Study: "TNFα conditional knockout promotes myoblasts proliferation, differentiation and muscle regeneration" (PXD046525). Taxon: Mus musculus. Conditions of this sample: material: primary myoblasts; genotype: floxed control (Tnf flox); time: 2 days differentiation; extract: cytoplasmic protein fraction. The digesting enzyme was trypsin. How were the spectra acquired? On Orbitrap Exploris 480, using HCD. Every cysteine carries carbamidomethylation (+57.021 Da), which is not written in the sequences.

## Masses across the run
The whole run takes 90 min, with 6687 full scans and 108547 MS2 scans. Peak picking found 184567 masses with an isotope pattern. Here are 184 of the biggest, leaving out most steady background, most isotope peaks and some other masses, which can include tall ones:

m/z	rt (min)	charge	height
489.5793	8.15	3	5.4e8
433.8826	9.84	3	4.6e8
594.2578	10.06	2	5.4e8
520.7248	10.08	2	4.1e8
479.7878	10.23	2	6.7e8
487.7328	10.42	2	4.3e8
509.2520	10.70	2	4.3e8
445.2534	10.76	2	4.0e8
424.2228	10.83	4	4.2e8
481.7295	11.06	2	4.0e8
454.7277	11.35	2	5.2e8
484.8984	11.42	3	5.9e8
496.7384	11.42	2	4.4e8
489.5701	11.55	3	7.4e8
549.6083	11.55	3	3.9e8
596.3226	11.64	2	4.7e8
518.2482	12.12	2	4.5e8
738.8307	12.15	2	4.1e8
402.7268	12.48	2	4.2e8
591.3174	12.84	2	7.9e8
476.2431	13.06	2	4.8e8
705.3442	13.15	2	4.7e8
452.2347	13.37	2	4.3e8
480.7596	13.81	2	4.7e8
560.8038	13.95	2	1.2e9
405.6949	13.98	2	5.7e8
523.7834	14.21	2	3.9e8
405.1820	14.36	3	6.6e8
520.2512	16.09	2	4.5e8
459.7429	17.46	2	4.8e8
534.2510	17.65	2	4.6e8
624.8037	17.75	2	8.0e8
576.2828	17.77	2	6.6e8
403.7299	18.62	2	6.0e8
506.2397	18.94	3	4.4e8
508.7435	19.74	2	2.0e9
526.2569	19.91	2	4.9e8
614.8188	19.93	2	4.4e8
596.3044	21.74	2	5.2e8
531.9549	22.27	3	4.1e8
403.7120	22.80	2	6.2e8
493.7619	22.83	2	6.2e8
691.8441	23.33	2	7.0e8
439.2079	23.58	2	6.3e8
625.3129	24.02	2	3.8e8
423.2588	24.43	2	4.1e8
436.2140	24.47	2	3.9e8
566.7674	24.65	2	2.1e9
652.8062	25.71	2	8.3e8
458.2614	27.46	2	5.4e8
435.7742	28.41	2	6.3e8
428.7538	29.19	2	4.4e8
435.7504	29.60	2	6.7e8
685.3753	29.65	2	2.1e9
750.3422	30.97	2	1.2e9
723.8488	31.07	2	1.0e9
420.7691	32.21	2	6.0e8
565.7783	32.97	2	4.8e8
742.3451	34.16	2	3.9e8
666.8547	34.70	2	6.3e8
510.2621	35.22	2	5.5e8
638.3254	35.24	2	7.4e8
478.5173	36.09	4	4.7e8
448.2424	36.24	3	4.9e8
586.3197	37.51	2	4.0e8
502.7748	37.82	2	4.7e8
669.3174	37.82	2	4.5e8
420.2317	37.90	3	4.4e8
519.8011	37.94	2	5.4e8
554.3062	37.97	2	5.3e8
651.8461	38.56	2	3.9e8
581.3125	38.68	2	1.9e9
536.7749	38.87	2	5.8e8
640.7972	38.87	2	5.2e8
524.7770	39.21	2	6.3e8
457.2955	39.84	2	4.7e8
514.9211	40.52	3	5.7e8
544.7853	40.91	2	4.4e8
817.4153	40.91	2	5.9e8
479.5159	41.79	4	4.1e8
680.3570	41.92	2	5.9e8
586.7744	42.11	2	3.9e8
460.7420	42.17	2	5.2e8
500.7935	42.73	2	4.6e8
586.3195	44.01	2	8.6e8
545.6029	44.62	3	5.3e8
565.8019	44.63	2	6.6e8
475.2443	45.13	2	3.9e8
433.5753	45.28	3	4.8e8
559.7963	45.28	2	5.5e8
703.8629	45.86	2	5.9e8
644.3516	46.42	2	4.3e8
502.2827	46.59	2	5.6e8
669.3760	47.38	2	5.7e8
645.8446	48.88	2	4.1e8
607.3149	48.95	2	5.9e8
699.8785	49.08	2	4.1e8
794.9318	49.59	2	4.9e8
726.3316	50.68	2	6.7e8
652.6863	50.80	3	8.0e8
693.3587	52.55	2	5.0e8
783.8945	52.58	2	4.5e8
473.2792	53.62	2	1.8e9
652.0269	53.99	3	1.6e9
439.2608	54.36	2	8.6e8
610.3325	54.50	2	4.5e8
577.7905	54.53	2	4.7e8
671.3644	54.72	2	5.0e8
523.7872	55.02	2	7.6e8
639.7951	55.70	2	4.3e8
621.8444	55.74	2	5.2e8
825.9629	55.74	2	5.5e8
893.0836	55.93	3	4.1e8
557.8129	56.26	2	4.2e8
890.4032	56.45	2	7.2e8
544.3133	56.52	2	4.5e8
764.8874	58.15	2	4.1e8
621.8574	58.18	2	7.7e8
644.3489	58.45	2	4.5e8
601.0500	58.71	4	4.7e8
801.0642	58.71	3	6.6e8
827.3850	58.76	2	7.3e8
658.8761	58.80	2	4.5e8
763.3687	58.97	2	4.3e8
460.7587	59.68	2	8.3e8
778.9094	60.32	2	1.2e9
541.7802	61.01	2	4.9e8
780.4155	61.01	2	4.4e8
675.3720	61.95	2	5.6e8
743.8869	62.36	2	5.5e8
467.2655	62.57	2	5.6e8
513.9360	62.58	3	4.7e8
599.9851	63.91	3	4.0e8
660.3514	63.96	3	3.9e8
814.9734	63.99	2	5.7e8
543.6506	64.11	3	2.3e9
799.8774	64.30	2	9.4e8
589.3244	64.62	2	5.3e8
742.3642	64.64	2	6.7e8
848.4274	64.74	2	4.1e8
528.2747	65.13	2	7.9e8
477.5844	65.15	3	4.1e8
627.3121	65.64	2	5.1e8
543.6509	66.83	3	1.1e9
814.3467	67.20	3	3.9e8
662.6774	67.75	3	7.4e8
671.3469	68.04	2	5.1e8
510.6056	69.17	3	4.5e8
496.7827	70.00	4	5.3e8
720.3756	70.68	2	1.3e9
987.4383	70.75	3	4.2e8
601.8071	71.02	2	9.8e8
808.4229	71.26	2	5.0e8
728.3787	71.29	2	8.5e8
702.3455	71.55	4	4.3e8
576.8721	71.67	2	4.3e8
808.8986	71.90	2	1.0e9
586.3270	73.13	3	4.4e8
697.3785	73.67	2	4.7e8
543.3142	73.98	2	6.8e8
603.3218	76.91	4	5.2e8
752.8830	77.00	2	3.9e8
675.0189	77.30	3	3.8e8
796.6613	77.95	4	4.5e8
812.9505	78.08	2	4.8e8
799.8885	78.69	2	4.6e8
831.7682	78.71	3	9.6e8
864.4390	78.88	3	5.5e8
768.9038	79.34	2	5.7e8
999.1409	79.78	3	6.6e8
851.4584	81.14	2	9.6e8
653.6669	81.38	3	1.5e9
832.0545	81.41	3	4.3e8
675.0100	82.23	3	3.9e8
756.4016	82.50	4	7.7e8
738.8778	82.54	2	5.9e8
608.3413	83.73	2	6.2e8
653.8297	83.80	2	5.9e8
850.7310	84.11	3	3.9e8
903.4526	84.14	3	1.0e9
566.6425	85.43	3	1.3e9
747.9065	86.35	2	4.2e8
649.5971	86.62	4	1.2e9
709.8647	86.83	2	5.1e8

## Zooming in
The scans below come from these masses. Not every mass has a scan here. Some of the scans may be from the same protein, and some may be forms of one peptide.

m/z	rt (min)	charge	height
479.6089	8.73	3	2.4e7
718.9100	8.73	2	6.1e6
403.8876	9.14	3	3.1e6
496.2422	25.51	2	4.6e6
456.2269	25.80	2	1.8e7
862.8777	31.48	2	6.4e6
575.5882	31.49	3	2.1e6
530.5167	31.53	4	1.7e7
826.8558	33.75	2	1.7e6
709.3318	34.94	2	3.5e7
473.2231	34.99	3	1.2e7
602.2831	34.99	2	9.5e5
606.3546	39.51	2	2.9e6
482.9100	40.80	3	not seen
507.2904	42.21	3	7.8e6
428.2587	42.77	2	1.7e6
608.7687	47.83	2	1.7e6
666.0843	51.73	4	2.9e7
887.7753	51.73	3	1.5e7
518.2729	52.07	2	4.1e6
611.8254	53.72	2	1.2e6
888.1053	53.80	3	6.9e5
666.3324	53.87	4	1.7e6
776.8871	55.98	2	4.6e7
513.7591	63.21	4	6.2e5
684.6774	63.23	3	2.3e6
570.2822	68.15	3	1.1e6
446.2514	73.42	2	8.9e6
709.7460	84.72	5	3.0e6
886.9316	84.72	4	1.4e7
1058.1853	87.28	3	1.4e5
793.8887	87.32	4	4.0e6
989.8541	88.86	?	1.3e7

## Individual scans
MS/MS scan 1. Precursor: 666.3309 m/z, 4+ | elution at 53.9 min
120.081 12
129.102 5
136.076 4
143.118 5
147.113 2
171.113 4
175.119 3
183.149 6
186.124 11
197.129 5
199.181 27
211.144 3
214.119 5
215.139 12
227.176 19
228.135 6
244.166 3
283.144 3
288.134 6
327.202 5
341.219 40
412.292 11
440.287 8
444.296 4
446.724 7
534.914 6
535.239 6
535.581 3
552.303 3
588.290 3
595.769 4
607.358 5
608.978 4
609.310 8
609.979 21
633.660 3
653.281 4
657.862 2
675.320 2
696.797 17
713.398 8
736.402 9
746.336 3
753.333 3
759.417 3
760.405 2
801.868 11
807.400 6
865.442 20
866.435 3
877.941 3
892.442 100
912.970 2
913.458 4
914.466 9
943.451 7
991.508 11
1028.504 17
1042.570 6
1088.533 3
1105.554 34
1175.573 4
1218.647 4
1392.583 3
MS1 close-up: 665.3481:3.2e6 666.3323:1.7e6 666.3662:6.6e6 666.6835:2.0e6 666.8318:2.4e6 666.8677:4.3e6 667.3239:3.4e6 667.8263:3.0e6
Annotation: y12²⁺ 696.797, a2 215.139, y14²⁺ 801.868, y17²⁺ 943.451, y14³⁺ 534.914, y22³⁺ 807.400, b10-H2O 1042.570, y11²⁺ 653.281, y10²⁺ 595.769, y12 1392.583, y1 175.119, b7-H2O 759.417, y13²⁺ 753.333, y6 760.405
Ranking:
* EIGNLLHPSVPISN[Deamidated]DEDADNKVER, probability 0.85
* another sequence or form, probability 0.15

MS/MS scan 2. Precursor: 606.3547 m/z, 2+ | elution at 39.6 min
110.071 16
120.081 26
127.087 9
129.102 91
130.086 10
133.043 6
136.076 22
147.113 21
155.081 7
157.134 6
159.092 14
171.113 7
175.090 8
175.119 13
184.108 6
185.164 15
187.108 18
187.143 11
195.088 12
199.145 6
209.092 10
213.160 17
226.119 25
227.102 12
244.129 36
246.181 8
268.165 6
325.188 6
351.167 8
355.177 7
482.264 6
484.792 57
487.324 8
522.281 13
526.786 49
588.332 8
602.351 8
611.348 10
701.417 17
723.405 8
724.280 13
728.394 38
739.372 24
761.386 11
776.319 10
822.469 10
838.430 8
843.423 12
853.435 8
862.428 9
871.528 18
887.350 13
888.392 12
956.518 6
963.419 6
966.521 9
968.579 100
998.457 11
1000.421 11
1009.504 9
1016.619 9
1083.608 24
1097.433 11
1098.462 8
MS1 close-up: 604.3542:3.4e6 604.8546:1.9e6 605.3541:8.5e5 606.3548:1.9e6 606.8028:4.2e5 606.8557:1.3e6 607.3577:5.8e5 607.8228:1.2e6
Annotation: y9 968.579, y1-H2O 129.102, y9²⁺ 484.792, b2 244.129, b2-H2O 226.119, y10 1083.608, y1 147.113, y8 871.528, y6 701.417, b2-NH3 227.102, y1-NH3 130.086, b9 966.521, y4 487.324, b8 853.435, y2 246.181, y5 602.351, internal PGLVD 482.264, internal PGL 268.165
Ranking:
* KDPGLVDQLVK, probability 0.99

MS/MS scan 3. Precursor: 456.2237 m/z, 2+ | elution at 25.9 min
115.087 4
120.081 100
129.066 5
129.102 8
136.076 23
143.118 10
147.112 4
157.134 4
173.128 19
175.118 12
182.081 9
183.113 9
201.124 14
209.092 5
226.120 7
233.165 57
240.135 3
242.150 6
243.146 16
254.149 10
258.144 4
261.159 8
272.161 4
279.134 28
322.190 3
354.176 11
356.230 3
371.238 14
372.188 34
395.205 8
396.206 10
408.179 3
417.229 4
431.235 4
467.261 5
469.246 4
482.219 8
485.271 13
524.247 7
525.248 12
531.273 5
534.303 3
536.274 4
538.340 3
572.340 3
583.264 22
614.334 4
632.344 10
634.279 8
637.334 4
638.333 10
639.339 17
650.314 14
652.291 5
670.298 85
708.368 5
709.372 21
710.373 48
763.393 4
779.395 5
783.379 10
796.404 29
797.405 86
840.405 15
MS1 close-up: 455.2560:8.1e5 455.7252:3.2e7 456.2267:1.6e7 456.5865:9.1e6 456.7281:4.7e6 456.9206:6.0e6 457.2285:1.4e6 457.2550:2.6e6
Annotation: imm. F 120.081, y5 670.298, y4 583.264, y7 840.405, y1 175.118, y6 783.379, y3 482.219, b3 242.150, b2 129.066, y5-H2O 652.291, internal GLS 258.144, internal GLS-H2O 240.135, y2 322.190
Ranking:
* AGLSTCFR, probability 0.99

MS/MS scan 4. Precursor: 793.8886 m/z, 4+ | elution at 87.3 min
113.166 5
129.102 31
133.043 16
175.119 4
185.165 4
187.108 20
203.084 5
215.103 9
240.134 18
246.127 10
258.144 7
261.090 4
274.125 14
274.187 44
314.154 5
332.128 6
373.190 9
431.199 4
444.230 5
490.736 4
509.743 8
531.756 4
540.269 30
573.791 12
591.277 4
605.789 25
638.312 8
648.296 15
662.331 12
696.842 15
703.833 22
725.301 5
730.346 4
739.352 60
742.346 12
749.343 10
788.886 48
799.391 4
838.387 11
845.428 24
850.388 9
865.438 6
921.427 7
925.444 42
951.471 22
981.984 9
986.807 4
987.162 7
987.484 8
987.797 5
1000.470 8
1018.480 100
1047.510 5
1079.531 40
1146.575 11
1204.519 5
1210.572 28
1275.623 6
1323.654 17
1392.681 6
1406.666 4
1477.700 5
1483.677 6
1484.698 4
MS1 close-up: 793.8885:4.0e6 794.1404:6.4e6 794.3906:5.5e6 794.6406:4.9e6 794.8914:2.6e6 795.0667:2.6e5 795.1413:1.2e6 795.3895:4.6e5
Annotation: y10 1018.480, y14²⁺ 739.352, y15²⁺ 788.886, y2 274.187, y17²⁺ 925.444, b9 1079.531, b9²⁺ 540.269, b10 1210.572, b10²⁺ 605.789, y16²⁺ 845.428, y13²⁺ 703.833, b8 951.471, a2 187.108, internal EK-H2O 240.134, b11 1323.654, imm. C(cam) 133.043, y6 648.296, b12²⁺ 742.346, y11²⁺ 573.791, b11²⁺ 662.331, b7 838.387, y11 1146.575, y7 749.343, internal LQM 373.190, y18²⁺ 981.984, b2 215.103, y8 850.388, y12²⁺ 638.312, y10-H2O 1000.470, y10²⁺ 509.743, y9 921.427, internal EK 258.144, y12 1275.623, b12 1483.677, internal AME 332.128, internal CLVA 444.230, b6 725.301, y19²⁺ 1047.510, y14 1477.700, internal AM 203.084, y14-H2O²⁺ 730.346, y1 175.119, y13 1406.666, y26³⁺ 986.807, internal ME 261.090, y5 591.277, internal VAME 431.199, b9-NH3²⁺ 531.756
Ranking:
* DVMQNHLLQMLCLVAMEKPATTGSDDVR, probability 0.99

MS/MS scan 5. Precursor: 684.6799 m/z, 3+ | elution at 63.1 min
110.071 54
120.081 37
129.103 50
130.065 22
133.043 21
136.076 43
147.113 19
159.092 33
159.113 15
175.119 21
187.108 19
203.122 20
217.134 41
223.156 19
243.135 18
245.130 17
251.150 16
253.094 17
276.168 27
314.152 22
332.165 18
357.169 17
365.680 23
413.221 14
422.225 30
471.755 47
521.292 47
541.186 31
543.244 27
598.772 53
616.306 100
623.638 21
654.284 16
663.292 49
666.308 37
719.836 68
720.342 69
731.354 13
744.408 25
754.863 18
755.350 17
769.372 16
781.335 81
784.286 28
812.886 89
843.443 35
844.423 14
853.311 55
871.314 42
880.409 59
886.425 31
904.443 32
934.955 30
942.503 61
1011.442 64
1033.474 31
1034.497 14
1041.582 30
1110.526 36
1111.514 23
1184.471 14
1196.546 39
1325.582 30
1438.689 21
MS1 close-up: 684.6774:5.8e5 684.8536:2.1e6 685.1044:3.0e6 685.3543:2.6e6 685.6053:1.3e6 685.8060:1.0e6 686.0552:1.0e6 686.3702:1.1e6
Annotation: y7 781.335, y9 1011.442, b8 942.503, y8 880.409, imm. H 110.071, y1-H2O 129.103, b9²⁺ 521.292, b8²⁺ 471.755, imm. Y 136.076, imm. F 120.081, y6 666.308, y10 1110.526, b7 843.443, b7²⁺ 422.225, b9 1041.582, b6²⁺ 365.680, y1 147.113, b6-NH3²⁺ 357.169, b7-H2O²⁺ 413.221
Ranking:
* KYSHVDLVVMVDGFEGEK, probability 0.90

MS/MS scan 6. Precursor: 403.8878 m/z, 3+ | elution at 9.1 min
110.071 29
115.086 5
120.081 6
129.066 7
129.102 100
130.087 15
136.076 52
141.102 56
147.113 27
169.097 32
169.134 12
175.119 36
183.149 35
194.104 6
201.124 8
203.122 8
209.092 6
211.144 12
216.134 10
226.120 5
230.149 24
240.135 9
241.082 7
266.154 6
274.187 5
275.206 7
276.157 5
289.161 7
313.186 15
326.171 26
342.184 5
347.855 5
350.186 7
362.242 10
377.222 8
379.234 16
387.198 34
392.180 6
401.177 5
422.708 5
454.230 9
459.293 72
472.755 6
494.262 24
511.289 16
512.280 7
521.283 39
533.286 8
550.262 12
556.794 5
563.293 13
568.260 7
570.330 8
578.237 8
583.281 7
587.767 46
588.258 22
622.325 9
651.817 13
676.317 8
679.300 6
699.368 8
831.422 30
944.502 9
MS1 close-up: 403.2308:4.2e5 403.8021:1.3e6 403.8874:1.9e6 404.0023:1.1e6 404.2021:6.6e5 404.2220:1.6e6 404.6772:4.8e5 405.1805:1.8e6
Annotation: y1-H2O 129.102, y4 459.293, a2 141.102, y9²⁺ 521.283, b2 169.097, y7 831.422, y1 147.113, internal PID 326.171, b5 494.262, y4²⁺ 230.149, b4 379.234, internal PSK 313.186, y1-NH3 130.087, y3 362.242, b6 622.325, y8 944.502, internal PIDQ 454.230, y5-H2O 570.330, y6-NH3 699.368, y6-NH3²⁺ 350.186, y2 275.206, y9-H2O²⁺ 512.280, y8²⁺ 472.755, b3 266.154, y9³⁺ 347.855, y10²⁺ 556.794
Ranking:
* PAPIDQEPSKK, probability 0.99

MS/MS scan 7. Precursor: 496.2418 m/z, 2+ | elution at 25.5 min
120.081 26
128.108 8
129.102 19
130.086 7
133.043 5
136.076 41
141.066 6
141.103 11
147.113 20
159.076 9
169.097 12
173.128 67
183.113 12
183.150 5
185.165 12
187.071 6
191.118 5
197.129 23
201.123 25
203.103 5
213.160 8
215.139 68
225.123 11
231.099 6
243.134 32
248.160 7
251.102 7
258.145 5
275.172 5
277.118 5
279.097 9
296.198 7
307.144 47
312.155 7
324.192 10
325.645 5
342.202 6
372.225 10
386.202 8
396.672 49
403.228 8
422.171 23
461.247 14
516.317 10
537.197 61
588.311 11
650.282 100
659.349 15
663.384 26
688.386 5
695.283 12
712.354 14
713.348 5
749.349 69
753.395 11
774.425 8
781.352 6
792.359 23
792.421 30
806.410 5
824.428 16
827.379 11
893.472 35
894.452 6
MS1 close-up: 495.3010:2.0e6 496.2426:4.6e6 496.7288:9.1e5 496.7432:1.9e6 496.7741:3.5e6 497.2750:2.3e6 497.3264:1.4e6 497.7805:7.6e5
Annotation: y5 650.282, y6 749.349, a2 215.139, y4 537.197, y2 307.144, b2 243.134, y3 422.171, y1 147.113, y1-H2O 129.102, b2-H2O 225.123, b3-H2O 324.192, y1-NH3 130.086, b3 342.202, imm. C(cam) 133.043, y5²⁺ 325.645
Ranking:
* ELVLDN[Deamidated]CK, probability 0.99

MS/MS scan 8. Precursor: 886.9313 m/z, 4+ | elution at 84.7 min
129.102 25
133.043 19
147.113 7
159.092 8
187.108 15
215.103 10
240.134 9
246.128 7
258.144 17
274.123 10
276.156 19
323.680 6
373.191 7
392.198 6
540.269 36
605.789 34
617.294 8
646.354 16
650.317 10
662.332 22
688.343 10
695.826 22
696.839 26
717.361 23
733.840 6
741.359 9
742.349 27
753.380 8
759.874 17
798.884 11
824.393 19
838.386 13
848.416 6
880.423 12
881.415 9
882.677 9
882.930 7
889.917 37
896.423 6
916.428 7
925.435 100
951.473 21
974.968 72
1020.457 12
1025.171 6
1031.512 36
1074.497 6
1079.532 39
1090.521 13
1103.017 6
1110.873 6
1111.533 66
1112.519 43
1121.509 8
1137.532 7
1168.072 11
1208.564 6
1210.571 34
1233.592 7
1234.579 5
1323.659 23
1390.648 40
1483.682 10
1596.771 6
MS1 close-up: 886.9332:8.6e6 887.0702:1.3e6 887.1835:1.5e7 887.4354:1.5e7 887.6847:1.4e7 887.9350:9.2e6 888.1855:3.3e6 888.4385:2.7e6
Relative to scan 4, the neutral mass is about 372.17 Da heavier. Shared peaks include scan 4's b9, b9²⁺, b10, b10²⁺, b11, b11²⁺, b12 and b12²⁺. Moved by the same mass, divided by the ion's charge: scan 4's y2 to 646.354 (y5 here), y6 to 1020.457 (y9 here), y7 to 1121.509 (y10 here), y10 to 1390.648 (y13 here), y10²⁺ to 695.826 (y13²⁺ here).
Annotation: y17²⁺ 925.435, y18²⁺ 974.968, y20²⁺ 1111.533, y13 1390.648, b9 1079.532, y16²⁺ 889.917, b9²⁺ 540.269, y19²⁺ 1031.512, b10²⁺ 605.789, b10 1210.571, b12²⁺ 742.349, y1-H2O 129.102, b11 1323.659, y13²⁺ 695.826, b11²⁺ 662.332, b8 951.473, y15²⁺ 824.393, imm. C(cam) 133.043, y2 276.156, y2-H2O 258.144, y14²⁺ 759.874, y5 646.354, a2 187.108, b29³⁺ 1090.521, b7 838.386, y9 1020.457, y21²⁺ 1168.072, b13²⁺ 798.884, y18³⁺ 650.317, internal LC 274.123, b2 215.103, b12 1483.682, parent-NH3⁴⁺ 882.677, y20³⁺ 741.359, y17³⁺ 617.294, y10 1121.509, parent-NH3⁴⁺ 13C 882.930, y22²⁺ 1233.592, y17-H2O²⁺ 916.428, internal LC-CO 246.128, internal LQM 373.191, y1 147.113, b13 1596.771, y20-NH3²⁺ 1103.017, b12-NH3²⁺ 733.840, y29³⁺ 1110.873, y5²⁺ 323.680
Ranking:
* DVMQNHLLQMLCLVAMEKPATTGSDDVRDEK, probability 0.99

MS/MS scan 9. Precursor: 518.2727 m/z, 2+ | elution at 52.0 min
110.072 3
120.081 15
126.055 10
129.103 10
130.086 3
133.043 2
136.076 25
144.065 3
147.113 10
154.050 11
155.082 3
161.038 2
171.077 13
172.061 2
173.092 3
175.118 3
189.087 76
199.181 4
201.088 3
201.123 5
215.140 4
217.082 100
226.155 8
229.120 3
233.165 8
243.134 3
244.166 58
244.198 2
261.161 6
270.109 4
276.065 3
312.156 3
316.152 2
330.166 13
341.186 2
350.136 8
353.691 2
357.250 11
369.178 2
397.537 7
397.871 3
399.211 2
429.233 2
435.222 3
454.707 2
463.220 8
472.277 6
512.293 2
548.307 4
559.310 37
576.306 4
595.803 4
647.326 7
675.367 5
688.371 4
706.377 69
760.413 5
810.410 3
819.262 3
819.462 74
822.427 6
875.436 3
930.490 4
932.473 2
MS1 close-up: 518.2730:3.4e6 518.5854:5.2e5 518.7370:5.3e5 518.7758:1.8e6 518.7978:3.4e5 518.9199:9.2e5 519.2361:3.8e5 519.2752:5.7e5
Annotation: b2 217.082, a2 189.087, y7 819.462, y6 706.377, y2 244.166, y5 559.310, imm. F 120.081, b3 330.166, y3 357.250, y1 147.113, y1-H2O 129.103, internal LF-CO 233.165, internal LFSD 463.220, internal FSD 350.136, y2-H2O 226.155, y4 472.277, internal LF 261.161, internal DL-CO 201.123, y8-H2O 930.490, internal EL-CO 215.140, y6-H2O 688.371, internal DL 229.120, y1-NH3 130.086, b3-H2O 312.156, internal EL 243.134, internal SDL 316.152, y6²⁺ 353.691
Ranking:
* SELFSDLPK, probability 0.99

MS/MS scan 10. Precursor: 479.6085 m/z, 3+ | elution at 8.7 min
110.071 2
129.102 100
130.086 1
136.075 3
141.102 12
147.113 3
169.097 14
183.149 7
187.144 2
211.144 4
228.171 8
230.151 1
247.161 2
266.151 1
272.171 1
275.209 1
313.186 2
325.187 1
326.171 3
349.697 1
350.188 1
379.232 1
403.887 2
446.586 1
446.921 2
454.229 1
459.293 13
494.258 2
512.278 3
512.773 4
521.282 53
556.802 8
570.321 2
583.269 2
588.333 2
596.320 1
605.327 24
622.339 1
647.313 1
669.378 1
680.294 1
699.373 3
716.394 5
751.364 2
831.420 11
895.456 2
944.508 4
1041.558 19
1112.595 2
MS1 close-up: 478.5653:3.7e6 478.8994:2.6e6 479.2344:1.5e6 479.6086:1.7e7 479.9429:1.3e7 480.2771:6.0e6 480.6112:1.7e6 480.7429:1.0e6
Against scan 6, the neutral mass is about 227.16 Da heavier. Shared peaks include that scan's y1, y2, y4, y4²⁺, y7, y8, y9²⁺ and y10²⁺.
Annotation: y1-H2O 129.102, y9²⁺ 521.282, y11²⁺ 605.327, y9 1041.558, internal PA 169.097, y4 459.293, internal PA-CO 141.102, y7 831.420, y10²⁺ 556.802, b2 228.171, y6 716.394, y8 944.508, b2-NH3 211.144, y9-NH3²⁺ 512.773, internal PID 326.171, y1 147.113, y6-NH3 699.373, y9-H2O²⁺ 512.278, y5 588.333, internal PAPID 494.258, internal PSK 313.186, internal PIDQE 583.269, y10 1112.595, y11³⁺ 403.887, y12³⁺ 13C 446.921, b5²⁺ 247.161, y5-H2O 570.321, y12³⁺ 446.586, y1-NH3 130.086, y4²⁺ 230.151, internal PAP 266.151, y6-NH3²⁺ 350.188, y11-H2O²⁺ 596.320, b4-NH3 379.232, y12²⁺ 669.378, y2 275.209, y6-H2O²⁺ 349.697, internal PIDQ 454.229
Ranking:
* VKPAPIDQEPSKK, probability 0.99

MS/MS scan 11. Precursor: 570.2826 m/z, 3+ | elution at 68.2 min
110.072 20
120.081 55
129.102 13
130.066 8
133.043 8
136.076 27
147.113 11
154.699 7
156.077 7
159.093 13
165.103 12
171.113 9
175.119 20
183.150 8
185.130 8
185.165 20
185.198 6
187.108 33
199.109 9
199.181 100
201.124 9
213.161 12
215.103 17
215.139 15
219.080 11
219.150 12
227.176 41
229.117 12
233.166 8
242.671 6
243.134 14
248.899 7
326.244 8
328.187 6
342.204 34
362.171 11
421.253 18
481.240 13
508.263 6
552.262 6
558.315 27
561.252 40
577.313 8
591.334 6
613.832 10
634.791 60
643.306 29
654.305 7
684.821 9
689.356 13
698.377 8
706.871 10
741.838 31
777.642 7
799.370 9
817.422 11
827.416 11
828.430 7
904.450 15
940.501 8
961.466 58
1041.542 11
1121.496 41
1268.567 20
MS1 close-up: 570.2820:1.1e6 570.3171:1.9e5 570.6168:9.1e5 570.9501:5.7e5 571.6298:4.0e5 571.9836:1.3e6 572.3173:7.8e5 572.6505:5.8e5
Annotation: a2 199.181, y10²⁺ 634.791, y8 961.466, imm. F 120.081, y9 1121.496, b2 227.176, y9²⁺ 561.252, b3 342.204, internal DV-CO 187.108, y12²⁺ 741.838, y4 558.315, y1 175.119, y10 1268.567, imm. H 110.072, y3 421.253, internal DV 215.103, y7 904.450, y8²⁺ 481.240, y5 689.356, internal LD 229.117, internal DVF 362.171, y6 817.422, internal LD-CO 201.124, imm. C(cam) 133.043, internal LDV 328.187
Ranking:
* ILDVFCGSQMHFVR, probability 0.99

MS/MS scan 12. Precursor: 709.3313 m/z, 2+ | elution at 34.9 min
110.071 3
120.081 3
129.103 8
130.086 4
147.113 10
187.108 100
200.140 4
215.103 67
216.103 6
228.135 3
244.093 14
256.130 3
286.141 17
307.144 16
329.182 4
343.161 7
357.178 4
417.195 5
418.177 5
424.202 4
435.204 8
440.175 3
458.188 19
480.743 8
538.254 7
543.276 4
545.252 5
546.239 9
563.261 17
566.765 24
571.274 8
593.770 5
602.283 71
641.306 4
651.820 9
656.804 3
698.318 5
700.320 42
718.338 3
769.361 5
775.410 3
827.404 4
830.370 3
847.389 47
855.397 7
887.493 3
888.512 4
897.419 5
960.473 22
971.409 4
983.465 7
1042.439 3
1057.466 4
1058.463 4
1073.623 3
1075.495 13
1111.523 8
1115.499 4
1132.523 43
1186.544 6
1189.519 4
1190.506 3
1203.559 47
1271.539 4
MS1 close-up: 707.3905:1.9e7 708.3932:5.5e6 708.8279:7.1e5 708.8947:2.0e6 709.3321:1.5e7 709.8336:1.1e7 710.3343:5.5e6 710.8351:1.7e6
Annotation: a2 187.108, y10²⁺ 602.283, b2 215.103, y6 847.389, y10 1203.559, y9 1132.523, y5 700.320, y9²⁺ 566.765, y7 960.473, b5 458.188, y4 563.261, b3 286.141, y2 307.144, internal AGD 244.093, y8 1075.495, y1 147.113, y11²⁺ 651.820, y4-NH3 546.239, b10 1111.523, y1-H2O 129.103, b6 571.274, y7²⁺ 480.743, y3 435.204, b9 983.465, y8²⁺ 538.254, b8 855.397, b4 343.161, y10-NH3 1186.544, y3-NH3 418.177, y3-H2O 417.195, y4-H2O 545.252, y10-NH3²⁺ 593.770, y8-NH3 1058.463, internal AGDI 357.178, a6 543.276, b11 1271.539, y6²⁺ 424.202, y1-NH3 130.086, a8 827.404, y9-NH3 1115.499, y6-NH3 830.370, internal VAG 228.135, b7 718.338, imm. F 120.081, imm. H 110.071, b5-H2O 440.175
Ranking:
* DVAGDIFHQQCK, probability 0.99

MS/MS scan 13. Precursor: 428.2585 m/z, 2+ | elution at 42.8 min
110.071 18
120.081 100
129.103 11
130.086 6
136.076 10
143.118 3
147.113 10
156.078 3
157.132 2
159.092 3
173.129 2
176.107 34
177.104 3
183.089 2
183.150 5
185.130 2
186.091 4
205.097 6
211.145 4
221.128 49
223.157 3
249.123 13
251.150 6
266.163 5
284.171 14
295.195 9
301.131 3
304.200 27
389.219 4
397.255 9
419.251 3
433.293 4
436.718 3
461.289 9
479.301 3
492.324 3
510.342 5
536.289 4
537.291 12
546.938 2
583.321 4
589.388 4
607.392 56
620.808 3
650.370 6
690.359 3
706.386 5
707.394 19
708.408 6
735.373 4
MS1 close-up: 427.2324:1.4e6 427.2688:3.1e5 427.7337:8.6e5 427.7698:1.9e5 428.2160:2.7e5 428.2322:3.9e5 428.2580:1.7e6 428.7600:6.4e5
Annotation: imm. F 120.081, y5 607.392, a2 221.128, y5²⁺ 304.200, imm. H 110.071, y2 284.171, b2 249.123, y1-H2O 129.103, y1 147.113, internal PLLH 461.289, y3 397.255, y1-NH3 130.086, internal LH 251.150, internal PL-CO 183.150, y4 510.342, y2-H2O 266.163, internal PL 211.145, parent-H2O²⁺ 419.251, internal LH-CO 223.157
Ranking:
* FTPLLHK, probability 0.98

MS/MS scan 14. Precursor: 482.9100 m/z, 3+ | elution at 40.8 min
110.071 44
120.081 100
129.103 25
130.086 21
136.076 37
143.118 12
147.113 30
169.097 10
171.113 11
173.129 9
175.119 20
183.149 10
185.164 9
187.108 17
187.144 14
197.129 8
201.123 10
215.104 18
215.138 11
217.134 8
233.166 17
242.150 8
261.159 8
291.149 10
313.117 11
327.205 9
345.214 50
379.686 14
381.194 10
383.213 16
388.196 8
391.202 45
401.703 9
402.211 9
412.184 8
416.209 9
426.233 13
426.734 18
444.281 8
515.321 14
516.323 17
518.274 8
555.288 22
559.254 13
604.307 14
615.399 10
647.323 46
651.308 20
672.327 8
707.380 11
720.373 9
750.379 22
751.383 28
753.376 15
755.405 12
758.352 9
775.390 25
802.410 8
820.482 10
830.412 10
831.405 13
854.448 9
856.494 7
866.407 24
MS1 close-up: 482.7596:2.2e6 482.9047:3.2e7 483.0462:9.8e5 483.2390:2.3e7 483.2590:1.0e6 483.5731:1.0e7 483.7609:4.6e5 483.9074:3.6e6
Annotation: imm. F 120.081, y5 647.323, imm. H 110.071, imm. Y 136.076, y6 775.390, y1 175.119, y3 383.213, y6-NH3²⁺ 379.686, b6 559.254, b4 313.117, y6-NH3 758.352, y6²⁺ 388.196, b5 412.184, y8²⁺ 518.274, b7 672.327
Ranking:
* GDT[Dehydrated]GVFLQYTHAR, probability 0.55
* GD[Dehydrated]TGVFLQYTHAR, probability 0.30
* another sequence or form, probability 0.15
The site of the modification is ambiguous.

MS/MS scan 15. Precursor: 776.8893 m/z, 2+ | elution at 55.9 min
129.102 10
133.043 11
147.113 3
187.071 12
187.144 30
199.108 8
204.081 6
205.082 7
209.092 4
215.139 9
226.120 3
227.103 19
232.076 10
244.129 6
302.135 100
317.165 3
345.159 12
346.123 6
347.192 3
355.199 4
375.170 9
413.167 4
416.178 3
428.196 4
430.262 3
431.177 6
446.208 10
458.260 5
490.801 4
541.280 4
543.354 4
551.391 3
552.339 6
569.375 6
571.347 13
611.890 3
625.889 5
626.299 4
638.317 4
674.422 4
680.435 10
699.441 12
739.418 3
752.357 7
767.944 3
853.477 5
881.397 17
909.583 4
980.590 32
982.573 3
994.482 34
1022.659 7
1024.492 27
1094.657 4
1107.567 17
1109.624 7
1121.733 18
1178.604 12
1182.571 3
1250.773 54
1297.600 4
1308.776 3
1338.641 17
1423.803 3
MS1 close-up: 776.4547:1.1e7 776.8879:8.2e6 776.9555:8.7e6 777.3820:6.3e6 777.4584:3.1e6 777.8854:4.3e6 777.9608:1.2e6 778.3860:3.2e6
Annotation: y8 994.482, a2 187.144, y9 1107.567, y11 1338.641, y7 881.397, y10 1178.604, internal ICA 345.159, imm. C(cam) 133.043, b4 446.208, y1-H2O 129.102, b3 375.170, b2 215.139, y6 752.357, b5-H2O 541.280, b4-H2O 428.196, y5 638.317, y1 147.113, y3 347.192
Ranking:
* TICAILENYQAEK, probability 0.99

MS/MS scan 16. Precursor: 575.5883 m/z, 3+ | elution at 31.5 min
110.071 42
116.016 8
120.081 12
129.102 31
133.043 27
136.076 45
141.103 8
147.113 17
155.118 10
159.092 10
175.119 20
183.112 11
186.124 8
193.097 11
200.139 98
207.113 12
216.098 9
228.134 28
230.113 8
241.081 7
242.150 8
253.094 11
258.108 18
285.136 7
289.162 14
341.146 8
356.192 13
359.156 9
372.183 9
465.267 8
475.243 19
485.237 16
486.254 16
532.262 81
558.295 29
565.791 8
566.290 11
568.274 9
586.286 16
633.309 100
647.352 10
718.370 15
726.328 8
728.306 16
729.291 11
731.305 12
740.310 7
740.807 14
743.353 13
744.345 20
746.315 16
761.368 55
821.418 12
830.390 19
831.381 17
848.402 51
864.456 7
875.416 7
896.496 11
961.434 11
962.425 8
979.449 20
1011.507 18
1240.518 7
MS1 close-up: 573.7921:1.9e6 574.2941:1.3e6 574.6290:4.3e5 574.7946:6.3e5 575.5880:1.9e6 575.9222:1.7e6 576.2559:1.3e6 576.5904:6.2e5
Annotation: y5 633.309, a2 200.139, y4 532.262, y6 761.368, y7 848.402, b2 228.134, imm. C(cam) 133.043, y6-NH3 744.345, y8 979.449, y1 175.119, y3 475.243, y7-H2O 830.390, internal QE 258.108, y7-NH3 831.381, b5 586.286, b6 746.315, b6-H2O 728.306, b4 485.237, y12-NH3²⁺ 740.807, y2 289.162, b3 356.192, y6-H2O 743.353, b6-NH3 729.291, y8-H2O 961.434, imm. W 159.092, y6-H2O²⁺ 372.183, internal QET 359.156, internal SQ 216.098, b5-H2O 568.274, y8-NH3 962.425, internal QT 230.113, internal IQ 242.150, internal QET-H2O 341.146, y10 1240.518, y12-H2O²⁺ 740.310
Ranking:
* NIQETCMSQTGWNR, probability 0.99

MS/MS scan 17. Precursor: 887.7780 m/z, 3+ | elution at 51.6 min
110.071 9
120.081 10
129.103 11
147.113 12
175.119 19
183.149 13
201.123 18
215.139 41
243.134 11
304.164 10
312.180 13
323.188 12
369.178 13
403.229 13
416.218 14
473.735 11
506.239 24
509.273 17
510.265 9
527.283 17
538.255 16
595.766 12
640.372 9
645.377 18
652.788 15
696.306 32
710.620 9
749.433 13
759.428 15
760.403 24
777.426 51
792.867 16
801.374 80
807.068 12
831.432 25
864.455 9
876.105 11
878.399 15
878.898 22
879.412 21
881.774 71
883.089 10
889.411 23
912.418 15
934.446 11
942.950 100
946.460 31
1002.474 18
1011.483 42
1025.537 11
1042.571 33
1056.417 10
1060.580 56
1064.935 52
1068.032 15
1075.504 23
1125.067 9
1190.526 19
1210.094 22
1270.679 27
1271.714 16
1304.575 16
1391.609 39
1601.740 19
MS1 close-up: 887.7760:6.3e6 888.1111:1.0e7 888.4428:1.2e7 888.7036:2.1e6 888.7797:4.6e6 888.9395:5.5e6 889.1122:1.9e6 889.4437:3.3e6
Compared with scan 1, this peptide measures about 0.98 Da lighter. Recurring here: that scan's y1, y6 and y10²⁺. Moved by the same mass, divided by the ion's charge: that scan's y11²⁺ to 652.788, y12 to 1391.609, y12²⁺ to 696.306, y14²⁺ to 801.374, y17²⁺ to 942.950.
Annotation: y17²⁺ 942.950, y14²⁺ 801.374, parent-H2O³⁺ 881.774, b10 1060.580, b7 777.426, y18²⁺ 1011.483, a2 215.139, y12 1391.609, b10-H2O 1042.571, y12²⁺ 696.306, y8 946.460, y7 831.432, y6 760.403, y9 1075.504, y22²⁺ 1210.094, y1 175.119, y10 1190.526, y14 1601.740, y18-H2O²⁺ 1002.474, y5 645.377, internal IS 201.123, b5-H2O 509.273, b5 527.283, y14-NH3²⁺ 792.867, y11 1304.575, y9²⁺ 538.255, y19²⁺ 1068.032, y11²⁺ 652.788, y7²⁺ 416.218, y3 403.229, a7 749.433, y5²⁺ 323.188, y10²⁺ 595.766, y22³⁺ 807.068, b2 243.134, y17-NH3²⁺ 934.446, y8²⁺ 473.735, y2 304.164, imm. H 110.071, b6 640.372, b5-NH3 510.265
Ranking:
* EIGNLLHPSVPISNDEDADNKVER, probability 0.99

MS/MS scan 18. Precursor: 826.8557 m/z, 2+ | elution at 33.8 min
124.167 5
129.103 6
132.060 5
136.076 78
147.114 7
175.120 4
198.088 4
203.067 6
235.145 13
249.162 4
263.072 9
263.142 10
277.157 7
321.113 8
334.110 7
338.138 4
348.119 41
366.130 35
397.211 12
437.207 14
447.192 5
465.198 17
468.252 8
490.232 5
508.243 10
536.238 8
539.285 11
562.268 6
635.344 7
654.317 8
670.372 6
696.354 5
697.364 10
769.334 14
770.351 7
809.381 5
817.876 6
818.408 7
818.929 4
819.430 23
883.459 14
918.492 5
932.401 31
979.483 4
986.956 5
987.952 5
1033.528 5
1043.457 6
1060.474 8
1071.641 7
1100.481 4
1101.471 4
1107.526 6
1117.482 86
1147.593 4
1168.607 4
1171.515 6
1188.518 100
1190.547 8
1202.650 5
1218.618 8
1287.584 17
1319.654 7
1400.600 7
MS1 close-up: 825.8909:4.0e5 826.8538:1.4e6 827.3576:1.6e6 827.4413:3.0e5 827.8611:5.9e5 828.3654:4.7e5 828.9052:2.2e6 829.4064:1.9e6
Annotation: y11 1188.518, y10 1117.482, imm. Y 136.076, b3-H2O 348.119, b3 366.130, y8 932.401, b4 465.198, y12 1287.584, y7 769.334, a4 437.207, internal YV-CO 235.145, y3 397.211, y5 539.285, a5 508.243, internal YV 263.142, y9 1060.474, y6 654.317, b5 536.238, y4 468.252, y1 147.114, b2 203.067, y1-H2O 129.103, b4-H2O 447.192, a3 338.138
Ranking:
* N[Deamidated]SYVAGQYDDAASYK, probability 0.98

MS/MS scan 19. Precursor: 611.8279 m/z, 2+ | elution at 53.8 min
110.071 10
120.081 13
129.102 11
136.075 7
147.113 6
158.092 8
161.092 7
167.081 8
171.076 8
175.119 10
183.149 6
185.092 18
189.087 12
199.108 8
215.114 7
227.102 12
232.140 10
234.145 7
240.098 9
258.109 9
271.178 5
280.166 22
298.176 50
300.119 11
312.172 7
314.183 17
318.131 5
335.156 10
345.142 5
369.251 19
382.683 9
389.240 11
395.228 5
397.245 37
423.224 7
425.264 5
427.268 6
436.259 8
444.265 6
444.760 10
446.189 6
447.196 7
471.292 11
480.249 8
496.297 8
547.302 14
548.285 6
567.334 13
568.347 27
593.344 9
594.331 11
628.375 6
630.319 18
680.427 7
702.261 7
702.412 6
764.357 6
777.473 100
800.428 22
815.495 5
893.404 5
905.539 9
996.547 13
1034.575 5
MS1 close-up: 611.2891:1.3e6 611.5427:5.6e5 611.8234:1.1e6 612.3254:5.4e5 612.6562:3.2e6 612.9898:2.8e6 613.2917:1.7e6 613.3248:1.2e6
Annotation: y7 777.473, internal IAAL 369.251, y5 567.334, b2 189.087, b3-H2O 300.119, y7²⁺ 389.240, y1 175.119, imm. H 110.071, y8-NH3²⁺ 444.760, y8 905.539, y1-NH3 158.092, b2-H2O 171.076, y4 496.297, a2 161.092, y6 680.427, b4 446.189, b3 318.131, y9 1034.575, y3 425.264, internal SEQ 345.142
Ranking:
* TSEQPIAALHR, probability 0.90

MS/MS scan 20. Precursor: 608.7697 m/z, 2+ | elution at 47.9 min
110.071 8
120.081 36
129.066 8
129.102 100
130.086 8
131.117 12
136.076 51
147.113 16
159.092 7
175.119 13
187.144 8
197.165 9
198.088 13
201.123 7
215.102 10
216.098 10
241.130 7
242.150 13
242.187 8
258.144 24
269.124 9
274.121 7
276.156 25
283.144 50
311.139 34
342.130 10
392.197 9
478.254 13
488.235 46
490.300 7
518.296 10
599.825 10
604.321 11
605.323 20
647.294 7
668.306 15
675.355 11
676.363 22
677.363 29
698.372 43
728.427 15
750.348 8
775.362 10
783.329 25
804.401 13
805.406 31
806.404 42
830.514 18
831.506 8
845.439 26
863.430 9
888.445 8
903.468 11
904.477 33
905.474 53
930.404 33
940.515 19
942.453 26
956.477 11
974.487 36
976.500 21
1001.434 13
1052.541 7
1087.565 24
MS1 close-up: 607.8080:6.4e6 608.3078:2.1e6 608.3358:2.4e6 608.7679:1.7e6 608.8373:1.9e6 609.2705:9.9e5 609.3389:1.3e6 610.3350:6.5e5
Annotation: y1-H2O 129.102, imm. F 120.081, y7 930.404, y6 783.329, y1 147.113, y5 668.306, b3-H2O 198.088, y8 1001.434, b3 216.098, y3 392.197, b4-H2O 269.124, b2 129.066, y1-NH3 130.086
Ranking:
* AGSAFDFENMK, probability 0.99

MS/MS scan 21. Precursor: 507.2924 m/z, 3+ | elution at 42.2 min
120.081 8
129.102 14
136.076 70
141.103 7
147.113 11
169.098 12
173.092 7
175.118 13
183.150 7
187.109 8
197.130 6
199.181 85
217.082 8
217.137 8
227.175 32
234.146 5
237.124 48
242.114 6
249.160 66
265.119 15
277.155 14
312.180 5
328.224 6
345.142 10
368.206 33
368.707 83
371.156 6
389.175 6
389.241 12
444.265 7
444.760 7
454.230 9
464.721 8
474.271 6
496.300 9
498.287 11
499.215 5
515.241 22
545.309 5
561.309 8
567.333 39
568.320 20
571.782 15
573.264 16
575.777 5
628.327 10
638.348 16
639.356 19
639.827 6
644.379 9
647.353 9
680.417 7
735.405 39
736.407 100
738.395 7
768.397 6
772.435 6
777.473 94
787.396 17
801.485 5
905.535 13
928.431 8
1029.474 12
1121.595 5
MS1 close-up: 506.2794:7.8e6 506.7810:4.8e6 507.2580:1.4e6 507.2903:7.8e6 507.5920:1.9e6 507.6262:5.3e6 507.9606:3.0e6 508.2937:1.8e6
Compared with scan 19, the neutral mass is about 297.21 Da heavier. Shared peaks include scan 19's y1, y4, y5, y6, y7, y7²⁺ and y8.
Annotation: y7 777.473, a2 199.181, y5 567.333, b2 227.175, y12-H2O²⁺ 638.348, y1 175.118, y8 905.535, y7²⁺ 389.241, internal SEQ 345.142, y4 496.300, y12²⁺ 647.353, y10²⁺ 561.309, y6 680.417, y8-NH3²⁺ 444.760, y10 1121.595, y2 312.180
Ranking:
* LIATSEQPIAALHR, probability 0.99

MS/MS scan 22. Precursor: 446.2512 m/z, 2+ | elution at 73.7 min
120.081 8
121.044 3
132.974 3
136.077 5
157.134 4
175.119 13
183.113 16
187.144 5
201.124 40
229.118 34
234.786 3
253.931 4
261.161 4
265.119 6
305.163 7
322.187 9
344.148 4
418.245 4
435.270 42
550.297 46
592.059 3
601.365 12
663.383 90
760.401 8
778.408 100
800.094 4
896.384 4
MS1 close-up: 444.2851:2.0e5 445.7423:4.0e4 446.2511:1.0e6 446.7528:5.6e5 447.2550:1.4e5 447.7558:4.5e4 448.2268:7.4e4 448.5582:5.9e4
Annotation: y6 778.408, y5 663.383, y4 550.297, y3 435.270, a2 201.124, b2 229.118, y1 175.119, y2 322.187, imm. F 120.081, y6-H2O 760.401, y2-NH3 305.163, y3-NH3 418.245, internal LF 261.161, internal DLD 344.148
Ranking:
* LDLDLFR, probability 0.99

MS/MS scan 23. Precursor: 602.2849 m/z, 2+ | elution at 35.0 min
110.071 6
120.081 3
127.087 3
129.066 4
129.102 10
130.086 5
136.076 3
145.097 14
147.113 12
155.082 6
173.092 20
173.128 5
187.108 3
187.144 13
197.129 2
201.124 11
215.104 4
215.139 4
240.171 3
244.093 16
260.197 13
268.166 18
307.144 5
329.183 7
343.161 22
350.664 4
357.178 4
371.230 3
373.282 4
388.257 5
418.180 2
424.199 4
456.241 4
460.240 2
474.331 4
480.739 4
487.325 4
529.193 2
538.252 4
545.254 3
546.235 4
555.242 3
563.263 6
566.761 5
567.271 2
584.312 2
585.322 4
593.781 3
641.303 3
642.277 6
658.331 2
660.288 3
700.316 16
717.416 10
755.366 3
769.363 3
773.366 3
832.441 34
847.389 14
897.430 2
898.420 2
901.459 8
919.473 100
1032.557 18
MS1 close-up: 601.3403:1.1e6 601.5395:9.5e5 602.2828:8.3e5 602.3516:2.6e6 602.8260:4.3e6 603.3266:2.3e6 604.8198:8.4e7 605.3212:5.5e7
Against scan 12, the neutral mass is about 214.09 Da lighter. The peaks in common include that scan's y2, y4, y5, y6, y6²⁺, y7²⁺, y8²⁺ and y9²⁺. Shifted by that mass: scan 12's b4 to 129.066 (b2 here), b5 to 244.093 (b3 here), b6 to 357.178 (b4 here), b8 to 641.303 (b6 here), b9 to 769.363 (b7 here).
Annotation: b3 244.093, y5 700.316, y6 847.389, y1 147.113, y1-H2O 129.102, a4 329.183, imm. H 110.071, y4 563.263, y9²⁺ 566.761, y2 307.144, y1-NH3 130.086, y6²⁺ 424.199, y4-NH3 546.235, y7²⁺ 480.739, b2 129.066, b4 357.178, y5²⁺ 350.664, y8²⁺ 538.252, b7 769.363, b6 641.303, imm. F 120.081, y4-H2O 545.254, b8 897.430, y3-NH3 418.180
Ranking:
* AGDIFHQQCK, probability 0.99

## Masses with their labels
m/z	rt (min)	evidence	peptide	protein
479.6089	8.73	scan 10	VKPAPIDQEPSKK	Sars1
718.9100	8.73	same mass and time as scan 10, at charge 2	VKPAPIDQEPSKK	Sars1
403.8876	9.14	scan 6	PAPIDQEPSKK	Sars1
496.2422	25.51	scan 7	ELVLDN[Deamidated]CK	Anp32a (or a close relative)
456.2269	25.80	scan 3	AGLSTCFR	Sars1
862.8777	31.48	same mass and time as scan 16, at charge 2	NIQETCMSQTGWNR	G6pdx
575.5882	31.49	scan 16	NIQETCMSQTGWNR	G6pdx
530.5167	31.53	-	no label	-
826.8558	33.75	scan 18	N[Deamidated]SYVAGQYDDAASYK	G6pdx
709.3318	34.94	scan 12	DVAGDIFHQQCK	G6pdx
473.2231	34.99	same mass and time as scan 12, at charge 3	DVAGDIFHQQCK	G6pdx
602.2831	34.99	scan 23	AGDIFHQQCK	G6pdx
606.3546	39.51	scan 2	KDPGLVDQLVK	Sars1
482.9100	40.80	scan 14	GDT[Dehydrated]GVFLQYTHAR (site uncertain)	Rars2
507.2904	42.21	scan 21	LIATSEQPIAALHR	Sars1
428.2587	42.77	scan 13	FTPLLHK	G6pdx (or a close relative)
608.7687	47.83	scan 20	AGSAFDFENMK	Gdi1
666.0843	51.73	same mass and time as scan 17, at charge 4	EIGNLLHPSVPISNDEDADNKVER	Sars1
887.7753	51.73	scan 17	EIGNLLHPSVPISNDEDADNKVER	Sars1
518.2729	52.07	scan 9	SELFSDLPK	Rars2
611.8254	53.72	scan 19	TSEQPIAALHR	Sars1
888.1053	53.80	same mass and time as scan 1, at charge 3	EIGNLLHPSVPISN[Deamidated]DEDADNKVER	Sars1
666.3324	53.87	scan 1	EIGNLLHPSVPISN[Deamidated]DEDADNKVER	Sars1
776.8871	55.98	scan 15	TICAILENYQAEK	Sars1
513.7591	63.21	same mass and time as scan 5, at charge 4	KYSHVDLVVMVDGFEGEK	Sars1
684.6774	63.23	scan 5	KYSHVDLVVMVDGFEGEK	Sars1
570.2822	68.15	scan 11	ILDVFCGSQMHFVR	G6pdx
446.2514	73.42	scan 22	LDLDLFR	Sars1
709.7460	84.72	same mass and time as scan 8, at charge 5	DVMQNHLLQMLCLVAMEKPATTGSDDVRDEK	G6pdx
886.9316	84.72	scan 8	DVMQNHLLQMLCLVAMEKPATTGSDDVRDEK	G6pdx
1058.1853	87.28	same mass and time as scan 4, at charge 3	DVMQNHLLQMLCLVAMEKPATTGSDDVR	G6pdx
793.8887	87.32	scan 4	DVMQNHLLQMLCLVAMEKPATTGSDDVR	G6pdx
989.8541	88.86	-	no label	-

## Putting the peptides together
- Scans 1, 2, 3, 5, 6, 10, 15, 17, 19, 21 and 22: 10 peptides of Serine--tRNA ligase, cytoplasmic (Sars1, P26638). These scans cover residues 3-9, 28-38, 134-157, 167-184, 268-281, 295-302, 436-448 and 471-483 of its 512 residues.
- Scans 4, 8, 11, 12, 13, 16, 18 and 23: 8 peptides of Glucose-6-phosphate 1-dehydrogenase X (G6pdx, Q00612). These scans cover residues 105-119, 153-166, 258-288, 375-386, 441-454 and 465-471 of its 515 residues. 1 of the peptides could also come from a close relative.
- Scans 9 and 14: 2 peptides of Probable arginine--tRNA ligase, mitochondrial (Rars2, Q3U186). These scans cover residues 116-124 and 457-469 of its 578 residues.